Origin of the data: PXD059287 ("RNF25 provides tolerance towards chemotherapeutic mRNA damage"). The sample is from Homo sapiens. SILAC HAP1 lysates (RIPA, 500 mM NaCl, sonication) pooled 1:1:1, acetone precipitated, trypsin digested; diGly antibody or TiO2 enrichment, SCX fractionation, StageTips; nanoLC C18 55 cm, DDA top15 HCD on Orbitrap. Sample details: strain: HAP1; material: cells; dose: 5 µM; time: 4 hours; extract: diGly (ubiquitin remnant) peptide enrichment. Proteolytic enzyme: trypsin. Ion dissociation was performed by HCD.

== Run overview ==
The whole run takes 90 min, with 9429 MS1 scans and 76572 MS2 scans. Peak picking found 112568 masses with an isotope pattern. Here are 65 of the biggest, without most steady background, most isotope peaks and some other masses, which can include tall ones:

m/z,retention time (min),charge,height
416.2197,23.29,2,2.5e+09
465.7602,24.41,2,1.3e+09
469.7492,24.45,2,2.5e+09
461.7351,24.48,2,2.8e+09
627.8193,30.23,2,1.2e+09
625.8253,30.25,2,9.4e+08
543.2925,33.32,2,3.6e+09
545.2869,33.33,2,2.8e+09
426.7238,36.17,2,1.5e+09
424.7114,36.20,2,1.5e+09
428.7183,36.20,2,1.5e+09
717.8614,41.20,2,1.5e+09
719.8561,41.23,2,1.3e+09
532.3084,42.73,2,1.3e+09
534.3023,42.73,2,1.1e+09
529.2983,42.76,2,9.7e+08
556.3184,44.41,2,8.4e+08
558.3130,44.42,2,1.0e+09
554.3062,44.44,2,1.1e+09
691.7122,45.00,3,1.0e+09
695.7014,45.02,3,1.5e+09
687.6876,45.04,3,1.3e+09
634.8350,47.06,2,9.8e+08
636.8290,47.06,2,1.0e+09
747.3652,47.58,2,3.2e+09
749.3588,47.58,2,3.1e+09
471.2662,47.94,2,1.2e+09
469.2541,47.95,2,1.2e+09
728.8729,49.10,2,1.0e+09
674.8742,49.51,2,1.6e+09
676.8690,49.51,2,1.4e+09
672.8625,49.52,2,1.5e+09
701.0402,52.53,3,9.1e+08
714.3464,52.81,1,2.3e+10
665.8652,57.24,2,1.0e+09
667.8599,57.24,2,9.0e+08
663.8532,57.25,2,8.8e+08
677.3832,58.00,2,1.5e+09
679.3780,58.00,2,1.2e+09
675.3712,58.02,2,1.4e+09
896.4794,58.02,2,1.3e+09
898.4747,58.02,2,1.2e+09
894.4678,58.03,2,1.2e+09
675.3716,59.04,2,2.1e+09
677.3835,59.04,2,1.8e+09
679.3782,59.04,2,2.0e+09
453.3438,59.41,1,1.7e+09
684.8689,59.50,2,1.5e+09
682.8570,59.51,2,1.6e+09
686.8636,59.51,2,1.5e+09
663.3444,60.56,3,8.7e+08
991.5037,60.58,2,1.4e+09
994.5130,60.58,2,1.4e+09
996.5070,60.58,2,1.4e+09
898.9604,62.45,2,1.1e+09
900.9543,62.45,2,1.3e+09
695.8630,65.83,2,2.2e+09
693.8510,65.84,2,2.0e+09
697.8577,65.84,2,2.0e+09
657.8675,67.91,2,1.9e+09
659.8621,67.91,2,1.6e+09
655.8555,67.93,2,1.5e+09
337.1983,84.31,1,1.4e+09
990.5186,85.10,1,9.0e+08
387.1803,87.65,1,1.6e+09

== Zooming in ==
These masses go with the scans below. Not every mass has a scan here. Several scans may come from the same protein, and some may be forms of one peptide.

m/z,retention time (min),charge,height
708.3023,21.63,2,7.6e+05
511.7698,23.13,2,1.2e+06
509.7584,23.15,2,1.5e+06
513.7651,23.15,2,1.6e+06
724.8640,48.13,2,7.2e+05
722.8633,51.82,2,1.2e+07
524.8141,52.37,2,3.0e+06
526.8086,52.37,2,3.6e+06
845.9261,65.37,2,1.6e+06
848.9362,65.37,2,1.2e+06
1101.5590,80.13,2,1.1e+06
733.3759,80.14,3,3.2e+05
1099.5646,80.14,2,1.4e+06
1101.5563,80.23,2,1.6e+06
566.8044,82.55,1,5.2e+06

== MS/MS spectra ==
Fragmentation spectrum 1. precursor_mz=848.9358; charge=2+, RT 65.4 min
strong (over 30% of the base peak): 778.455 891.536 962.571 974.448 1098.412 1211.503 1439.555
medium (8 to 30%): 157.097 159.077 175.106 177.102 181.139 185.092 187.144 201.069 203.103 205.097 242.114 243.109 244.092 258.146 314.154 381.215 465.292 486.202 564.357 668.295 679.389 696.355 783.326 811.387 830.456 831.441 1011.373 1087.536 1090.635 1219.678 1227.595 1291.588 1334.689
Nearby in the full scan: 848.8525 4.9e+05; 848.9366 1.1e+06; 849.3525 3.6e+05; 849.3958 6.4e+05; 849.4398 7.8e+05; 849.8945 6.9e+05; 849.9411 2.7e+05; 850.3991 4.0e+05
Annotation:
181.139,y1 +R[+6.0201]
465.292,y4 +VAN
564.357,y5 +V
679.389,y6 +D
778.455,y7 +V
891.536,y8 +I
962.571,y9 +A
1090.635,y10 +Q
1219.678,y11 +E
1334.689,y12 +D
205.097,b2 +GF
177.102,a2
ID: GFGTDEQAIVDVVANR[+6.0201]
ID confidence: 0.99
Source protein: Annexin A7 (ANXA7, P20073)

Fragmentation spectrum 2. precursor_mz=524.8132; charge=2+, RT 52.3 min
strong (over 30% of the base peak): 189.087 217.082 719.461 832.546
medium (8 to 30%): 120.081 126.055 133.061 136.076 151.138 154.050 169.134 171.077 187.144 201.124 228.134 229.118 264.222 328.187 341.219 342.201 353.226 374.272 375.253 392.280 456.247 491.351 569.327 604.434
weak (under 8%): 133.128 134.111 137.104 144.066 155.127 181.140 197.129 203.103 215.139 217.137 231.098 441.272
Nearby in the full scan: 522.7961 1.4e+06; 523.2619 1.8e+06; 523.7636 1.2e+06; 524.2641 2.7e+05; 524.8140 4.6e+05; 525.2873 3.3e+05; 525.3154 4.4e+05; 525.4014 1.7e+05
Annotation:
151.138,y1 +K[+4.0251]
264.222,y2 +I
392.280,y3 +Q
491.351,y4 +V
604.434,y5 +L
719.461,y6 +D
832.546,y7 +I
217.082,b2 +SE
133.128,y1-H2O
134.111,y1-NH3
374.272,y3-H2O
375.253,y3-NH3
189.087,a2
201.124,ID-CO internal
228.134,VQ internal
229.118,ID internal
328.187,DLV internal
341.219,LVQ internal
342.201,IDL internal
441.272,IDLV internal
456.247,DLVQ internal
ID: SEIDLVQIK[+4.0251]
ID confidence: 0.99
Source protein: Annexin A7 (ANXA7, P20073)

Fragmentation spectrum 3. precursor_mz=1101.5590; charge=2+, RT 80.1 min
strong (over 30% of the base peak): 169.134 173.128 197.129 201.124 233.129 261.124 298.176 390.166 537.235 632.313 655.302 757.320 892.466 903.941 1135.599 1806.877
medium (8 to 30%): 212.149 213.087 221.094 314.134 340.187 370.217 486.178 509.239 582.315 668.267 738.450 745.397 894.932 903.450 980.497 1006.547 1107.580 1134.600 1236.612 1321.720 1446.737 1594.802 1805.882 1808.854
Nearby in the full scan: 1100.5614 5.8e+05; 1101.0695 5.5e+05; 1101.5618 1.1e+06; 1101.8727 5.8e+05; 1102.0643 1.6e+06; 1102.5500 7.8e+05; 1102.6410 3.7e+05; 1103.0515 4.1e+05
Annotation:
212.149,y2 +GK[+8.0142]
370.217,y4 +SA
632.313,y6 +FD
745.397,y7 +I
892.466,y8 +F
1134.600,y10 +EL
1805.882,y17
201.124,b2 +TV
298.176,b3 +P
894.932,y17-NH3++
173.128,a2
314.134,PDT internal
1135.599,y10 13C
ID: TVPVPDTGDSVELFIFDSAGK[+8.0142]
ID confidence: 0.90
Source protein: Intraflagellar transport protein 27 homolog (IFT27, Q9BW83)

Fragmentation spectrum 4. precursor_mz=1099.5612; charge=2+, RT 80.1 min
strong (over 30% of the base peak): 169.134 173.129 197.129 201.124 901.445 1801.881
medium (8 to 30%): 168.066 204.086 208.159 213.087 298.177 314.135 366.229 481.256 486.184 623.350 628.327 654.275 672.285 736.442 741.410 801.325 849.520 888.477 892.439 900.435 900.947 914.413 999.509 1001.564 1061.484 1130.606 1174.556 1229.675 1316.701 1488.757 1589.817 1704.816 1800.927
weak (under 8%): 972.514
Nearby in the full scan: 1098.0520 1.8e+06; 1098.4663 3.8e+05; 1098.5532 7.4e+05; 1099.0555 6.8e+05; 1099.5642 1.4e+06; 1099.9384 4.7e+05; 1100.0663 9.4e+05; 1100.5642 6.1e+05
Compared with scan 3, the neutral mass is about 4.00 Da lighter. The peaks in common include scan 3's b2 and b3. Moved by the same mass: that scan's y2 to 208.159, y4 to 366.229, y6 to 628.327, y7 to 741.410, y8 to 888.477.
Annotation:
208.159,y2 +GK[+4.0251]
366.229,y4 +SA
481.256,y5 +D
628.327,y6 +F
741.410,y7 +I
888.477,y8 +F
1001.564,y9 +L
1130.606,y10 +E
1229.675,y11 +V
1316.701,y12 +S
1488.757,y14 +GD
1704.816,y16 +DT
1801.881,y17 +P
901.445,y17++
999.509,y19++ +PV
201.124,b2 +TV
298.177,b3 +P
892.439,y17-H2O++
173.129,a2
169.134,VP-CO internal
197.129,VP internal
213.087,PD internal
314.135,PDT internal
486.184,PDTGD internal
ID: TVPVPDTGDSVELFIFDSAGK[+4.0251]
ID confidence: 0.99
Source protein: Intraflagellar transport protein 27 homolog (IFT27, Q9BW83)

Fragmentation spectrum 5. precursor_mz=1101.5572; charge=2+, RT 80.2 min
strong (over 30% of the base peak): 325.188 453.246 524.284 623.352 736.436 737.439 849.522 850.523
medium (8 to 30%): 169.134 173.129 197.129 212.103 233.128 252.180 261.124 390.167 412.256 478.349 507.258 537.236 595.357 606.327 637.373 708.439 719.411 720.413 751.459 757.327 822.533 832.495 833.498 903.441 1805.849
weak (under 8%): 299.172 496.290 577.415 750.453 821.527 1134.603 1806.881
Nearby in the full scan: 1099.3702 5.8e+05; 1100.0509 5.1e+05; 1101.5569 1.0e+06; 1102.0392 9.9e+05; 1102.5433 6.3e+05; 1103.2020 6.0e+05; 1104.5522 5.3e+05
Annotation:
1134.603,y10
1805.849,y17
903.441,y17++
173.129,a2
ID: TVPVPDTGDSVELFIFDSAGK[+8.0142]
ID confidence: 0.30
Source protein: Intraflagellar transport protein 27 homolog (IFT27, Q9BW83), if the peptide is right

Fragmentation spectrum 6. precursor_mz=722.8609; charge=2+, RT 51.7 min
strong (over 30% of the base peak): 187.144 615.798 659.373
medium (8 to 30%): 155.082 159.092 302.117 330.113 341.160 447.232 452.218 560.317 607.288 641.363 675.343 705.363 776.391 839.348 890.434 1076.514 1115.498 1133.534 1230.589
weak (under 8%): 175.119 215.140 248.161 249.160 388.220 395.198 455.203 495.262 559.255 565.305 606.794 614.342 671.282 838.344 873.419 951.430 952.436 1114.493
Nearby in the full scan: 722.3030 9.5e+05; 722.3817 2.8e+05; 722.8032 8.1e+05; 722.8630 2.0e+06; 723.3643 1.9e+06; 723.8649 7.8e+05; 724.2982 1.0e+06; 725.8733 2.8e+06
Annotation:
175.119,y1 +R
447.232,y4 +SNA
560.317,y5 +I
675.343,y6 +D
776.391,y7 +T
890.434,y8 +N
1076.514,y9 +W
1133.534,y10 +G
1230.589,y11 +P
615.798,y11++
215.140,b2 +TL
606.794,y11-H2O++
607.288,y11-NH3++
187.144,a2
155.082,PG internal
341.160,PGW internal
455.203,PGWN internal
671.282,PGWNTD internal
159.092,immonium W
ID: TLPGWNTDISNAR
ID confidence: 0.99
Source protein: Adenylosuccinate synthetase isozyme 2 (ADSS2, P30520)

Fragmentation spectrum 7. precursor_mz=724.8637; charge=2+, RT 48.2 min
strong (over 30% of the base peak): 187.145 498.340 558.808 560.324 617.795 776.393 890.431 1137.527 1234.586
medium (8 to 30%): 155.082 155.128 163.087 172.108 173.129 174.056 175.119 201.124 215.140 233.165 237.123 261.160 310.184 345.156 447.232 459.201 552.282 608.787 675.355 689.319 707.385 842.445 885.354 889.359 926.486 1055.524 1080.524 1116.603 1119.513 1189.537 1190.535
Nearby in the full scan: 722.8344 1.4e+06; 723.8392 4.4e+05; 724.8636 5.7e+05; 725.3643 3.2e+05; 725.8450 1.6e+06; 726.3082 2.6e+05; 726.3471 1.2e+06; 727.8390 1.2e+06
Compared with scan 6, the neutral mass is about 4.01 Da heavier. The peaks in common include scan 6's b2, y1, y4, y5, y7 and y8. Moved by the same mass, divided by the ion's charge: that scan's y9 to 1080.524, y10 to 1137.527, y11 to 1234.586, y11++ to 617.795.
Annotation:
175.119,y1 +R
447.232,y4 +SNA
560.324,y5 +I
776.393,y7 +TD
890.431,y8 +N
1080.524,y9 +W[+3.9949]
1137.527,y10 +G
1234.586,y11 +P
617.795,y11++
215.140,b2 +TL
1119.513,y10-H2O
608.787,y11-H2O++
187.145,a2
155.082,PG internal
173.129,IS-CO internal
201.124,IS internal
345.156,PGW[+3.9949] internal
459.201,PGW[+3.9949]N internal
ID: TLPGW[+3.9949]NTDISNAR
ID confidence: 0.90
Source protein: Adenylosuccinate synthetase isozyme 2 (ADSS2, P30520)

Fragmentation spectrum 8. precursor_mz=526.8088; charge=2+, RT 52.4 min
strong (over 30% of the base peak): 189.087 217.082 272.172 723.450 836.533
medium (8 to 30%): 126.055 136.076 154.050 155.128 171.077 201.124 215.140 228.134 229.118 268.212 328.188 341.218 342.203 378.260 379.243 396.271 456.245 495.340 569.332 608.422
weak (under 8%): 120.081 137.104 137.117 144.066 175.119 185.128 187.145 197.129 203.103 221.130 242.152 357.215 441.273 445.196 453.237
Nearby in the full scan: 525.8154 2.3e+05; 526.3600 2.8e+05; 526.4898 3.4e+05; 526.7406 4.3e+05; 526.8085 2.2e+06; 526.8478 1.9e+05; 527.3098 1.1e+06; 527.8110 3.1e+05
Compared with scan 2, this peptide measures about 3.99 Da heavier. The peaks in common include scan 2's b2. Moved by the same mass: scan 2's y1 to 155.128, y2 to 268.212, y3 to 396.271, y4 to 495.340, y5 to 608.422.
Annotation:
155.128,y1 +K[+8.0142]
268.212,y2 +I
396.271,y3 +Q
495.340,y4 +V
608.422,y5 +L
723.450,y6 +D
836.533,y7 +I
217.082,b2 +SE
445.196,b4 +ID
137.117,y1-H2O
378.260,y3-H2O
379.243,y3-NH3
189.087,a2
201.124,ID-CO internal
228.134,VQ internal
229.118,ID internal
242.152,QI internal
328.188,DLV internal
341.218,LVQ internal
342.203,IDL internal
441.273,IDLV internal
456.245,DLVQ internal
ID: SEIDLVQIK[+8.0142]
ID confidence: 0.99
Source protein: Annexin A7 (ANXA7, P20073)

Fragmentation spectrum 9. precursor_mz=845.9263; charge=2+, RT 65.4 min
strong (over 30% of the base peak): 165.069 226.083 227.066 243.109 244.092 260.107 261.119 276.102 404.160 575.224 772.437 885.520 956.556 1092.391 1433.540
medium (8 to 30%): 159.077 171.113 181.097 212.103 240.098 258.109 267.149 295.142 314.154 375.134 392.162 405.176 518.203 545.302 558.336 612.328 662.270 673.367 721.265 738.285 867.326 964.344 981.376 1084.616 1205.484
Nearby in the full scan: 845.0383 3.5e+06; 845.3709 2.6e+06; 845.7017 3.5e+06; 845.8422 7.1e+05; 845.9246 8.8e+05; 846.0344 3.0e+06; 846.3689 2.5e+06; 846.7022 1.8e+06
Relative to scan 1, the neutral mass is about 6.02 Da lighter. Shifted by that mass: scan 1's y5 to 558.336, y6 to 673.367, y7 to 772.437, y8 to 885.520, y9 to 956.556.
Annotation:
558.336,y5
673.367,y6 +D
772.437,y7 +V
885.520,y8 +I
956.556,y9 +A
1084.616,y10 +Q
ID: GFGTDEQAIVDVVANR
ID confidence: 0.90
Source protein: Annexin A7 (ANXA7, P20073)

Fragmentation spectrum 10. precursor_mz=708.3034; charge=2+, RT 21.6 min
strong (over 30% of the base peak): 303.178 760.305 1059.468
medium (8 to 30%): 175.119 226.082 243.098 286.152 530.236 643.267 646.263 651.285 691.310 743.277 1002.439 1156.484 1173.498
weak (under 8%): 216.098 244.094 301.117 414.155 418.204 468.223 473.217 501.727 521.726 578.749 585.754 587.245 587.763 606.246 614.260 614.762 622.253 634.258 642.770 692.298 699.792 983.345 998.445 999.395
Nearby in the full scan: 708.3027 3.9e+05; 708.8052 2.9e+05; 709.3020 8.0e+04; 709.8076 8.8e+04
Annotation:
175.119,y1 +R
303.178,y2 +Q
418.204,y3 +D
646.263,y4 +C[+125.0477]
760.305,y5 +N
1002.439,y6 +K[+114.0429]
501.727,y6++
1059.468,y7 +G
530.236,y7++
1173.498,y8 +N
243.098,b2 +[+42.0106]-AE
286.152,y2-NH3
743.277,y5-NH3
521.726,y7-NH3++
1156.484,y8-NH3
578.749,y8-NH3++
642.770,y9-H2O++
643.267,y9-NH3++
699.792,parent-NH3++
216.098,EN-CO internal
226.082,EN-H2O internal
244.094,EN internal
301.117,ENG internal
ID: [+42.0106]-AENGK[+114.0429]NC[+125.0477]DQR
ID confidence: 0.90
Source protein: Vacuole membrane protein 1 (VMP1, Q96GC9)

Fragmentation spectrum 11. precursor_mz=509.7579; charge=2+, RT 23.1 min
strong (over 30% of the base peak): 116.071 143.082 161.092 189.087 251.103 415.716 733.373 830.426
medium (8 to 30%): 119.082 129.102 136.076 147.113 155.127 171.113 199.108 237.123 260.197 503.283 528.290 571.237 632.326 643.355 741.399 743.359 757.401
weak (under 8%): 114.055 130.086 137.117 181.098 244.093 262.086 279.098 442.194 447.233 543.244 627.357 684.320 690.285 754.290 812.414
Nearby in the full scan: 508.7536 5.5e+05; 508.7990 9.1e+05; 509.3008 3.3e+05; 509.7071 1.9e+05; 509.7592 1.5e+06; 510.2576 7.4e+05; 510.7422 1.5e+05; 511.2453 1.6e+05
Annotation:
147.113,y1 +K
260.197,y2 +L
503.283,y4 +NE
632.326,y5 +E
733.373,y6 +T
830.426,y7 +P
415.716,y7++
189.087,b2 +ST
129.102,y1-H2O
130.086,y1-NH3
812.414,y7-H2O
161.092,a2
171.113,TP-CO internal
181.098,TP-H2O internal
199.108,TP internal
244.093,EN internal
442.194,PTEN internal
571.237,PTENE internal
684.320,PTENEL internal
ID: STPTENELK
ID confidence: 0.99
Source protein: Trafficking protein particle complex subunit 2-like protein (TRAPPC2L, Q9UL33)

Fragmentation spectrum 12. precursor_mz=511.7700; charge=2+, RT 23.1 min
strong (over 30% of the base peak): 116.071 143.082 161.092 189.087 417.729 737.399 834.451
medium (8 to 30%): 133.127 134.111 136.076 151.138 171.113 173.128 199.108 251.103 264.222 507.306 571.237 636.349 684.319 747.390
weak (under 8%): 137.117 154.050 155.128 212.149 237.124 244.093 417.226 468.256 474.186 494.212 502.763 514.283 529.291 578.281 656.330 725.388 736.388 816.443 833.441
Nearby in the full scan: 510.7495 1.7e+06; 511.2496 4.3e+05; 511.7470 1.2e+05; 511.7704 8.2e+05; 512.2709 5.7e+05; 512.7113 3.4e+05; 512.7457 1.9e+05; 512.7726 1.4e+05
Against scan 11, the neutral mass is about 4.02 Da heavier. Shared peaks include that scan's b2. Moved by the same mass: that scan's y1 to 151.138, y2 to 264.222, y4 to 507.306, y5 to 636.349, y6 to 737.399.
Annotation:
151.138,y1 +K[+4.0251]
264.222,y2 +L
507.306,y4 +NE
636.349,y5 +E
737.399,y6 +T
834.451,y7 +P
417.729,y7++
468.256,y8++ +T
189.087,b2 +ST
133.127,y1-H2O
134.111,y1-NH3
816.443,y7-H2O
161.092,a2
502.763,parent-H2O++
171.113,TP-CO internal
199.108,TP internal
244.093,EN internal
474.186,TENE internal
571.237,PTENE internal
684.319,PTENEL internal
ID: STPTENELK[+4.0251]
ID confidence: 0.99
Source protein: Trafficking protein particle complex subunit 2-like protein (TRAPPC2L, Q9UL33)

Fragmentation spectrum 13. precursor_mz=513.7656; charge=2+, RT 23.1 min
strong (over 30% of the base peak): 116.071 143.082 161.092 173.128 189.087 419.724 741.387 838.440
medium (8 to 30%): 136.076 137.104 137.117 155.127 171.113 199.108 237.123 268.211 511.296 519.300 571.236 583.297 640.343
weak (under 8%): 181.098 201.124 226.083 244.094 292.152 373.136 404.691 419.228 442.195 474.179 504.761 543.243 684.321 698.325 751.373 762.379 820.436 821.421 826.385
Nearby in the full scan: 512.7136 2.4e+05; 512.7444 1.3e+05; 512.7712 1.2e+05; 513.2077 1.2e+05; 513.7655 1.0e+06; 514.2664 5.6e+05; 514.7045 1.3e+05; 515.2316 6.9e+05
Relative to scan 11, this peptide measures about 8.02 Da heavier. The peaks in common include that scan's b2. Moved by the same mass: that scan's y1 to 155.127, y2 to 268.211, y4 to 511.296, y5 to 640.343, y6 to 741.387.
Annotation:
155.127,y1 +K[+8.0142]
268.211,y2 +L
511.296,y4 +NE
640.343,y5 +E
741.387,y6 +T
838.440,y7 +P
419.724,y7++
189.087,b2 +ST
137.117,y1-H2O
820.436,y7-H2O
821.421,y7-NH3
161.092,a2
504.761,parent-H2O++
171.113,TP-CO internal
181.098,TP-H2O internal
199.108,TP internal
226.083,EN-H2O internal
244.094,EN internal
373.136,ENE internal
442.195,PTEN internal
571.236,PTENE internal
684.321,PTENEL internal
ID: STPTENELK[+8.0142]
ID confidence: 0.99
Source protein: Trafficking protein particle complex subunit 2-like protein (TRAPPC2L, Q9UL33)

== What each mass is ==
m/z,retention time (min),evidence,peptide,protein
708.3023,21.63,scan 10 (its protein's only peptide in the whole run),[+42.0106]-AENGK[+114.0429]NC[+125.0477]DQR,VMP1 (rests on one peptide)
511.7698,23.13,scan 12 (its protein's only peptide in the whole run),STPTENELK[+4.0251],TRAPPC2L (rests on one peptide)
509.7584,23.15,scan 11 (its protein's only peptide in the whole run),STPTENELK,TRAPPC2L (rests on one peptide)
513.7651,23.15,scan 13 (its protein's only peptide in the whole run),STPTENELK[+8.0142],TRAPPC2L (rests on one peptide)
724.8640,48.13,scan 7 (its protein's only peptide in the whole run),TLPGW[+3.9949]NTDISNAR,ADSS2 (rests on one peptide)
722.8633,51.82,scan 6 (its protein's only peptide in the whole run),TLPGWNTDISNAR,ADSS2 (rests on one peptide)
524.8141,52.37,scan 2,SEIDLVQIK[+4.0251],ANXA7
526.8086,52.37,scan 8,SEIDLVQIK[+8.0142],ANXA7
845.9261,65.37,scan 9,GFGTDEQAIVDVVANR,ANXA7
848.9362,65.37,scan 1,GFGTDEQAIVDVVANR[+6.0201],ANXA7
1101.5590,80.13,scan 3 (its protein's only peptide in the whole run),TVPVPDTGDSVELFIFDSAGK[+8.0142],IFT27 (rests on one peptide)
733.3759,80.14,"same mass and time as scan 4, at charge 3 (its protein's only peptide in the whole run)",TVPVPDTGDSVELFIFDSAGK[+4.0251],IFT27 (rests on one peptide)
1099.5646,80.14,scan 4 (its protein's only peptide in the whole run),TVPVPDTGDSVELFIFDSAGK[+4.0251],IFT27 (rests on one peptide)
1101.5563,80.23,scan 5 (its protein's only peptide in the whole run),TVPVPDTGDSVELFIFDSAGK[+8.0142] (only a guess),"IFT27, if the peptide is right (rests on one peptide)"
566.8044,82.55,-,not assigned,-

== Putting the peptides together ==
- Scans 1, 2, 8 and 9: 2 peptides of Annexin A7 (ANXA7, P20073). These scans cover residues 200-215 and 447-455 of its 488 residues.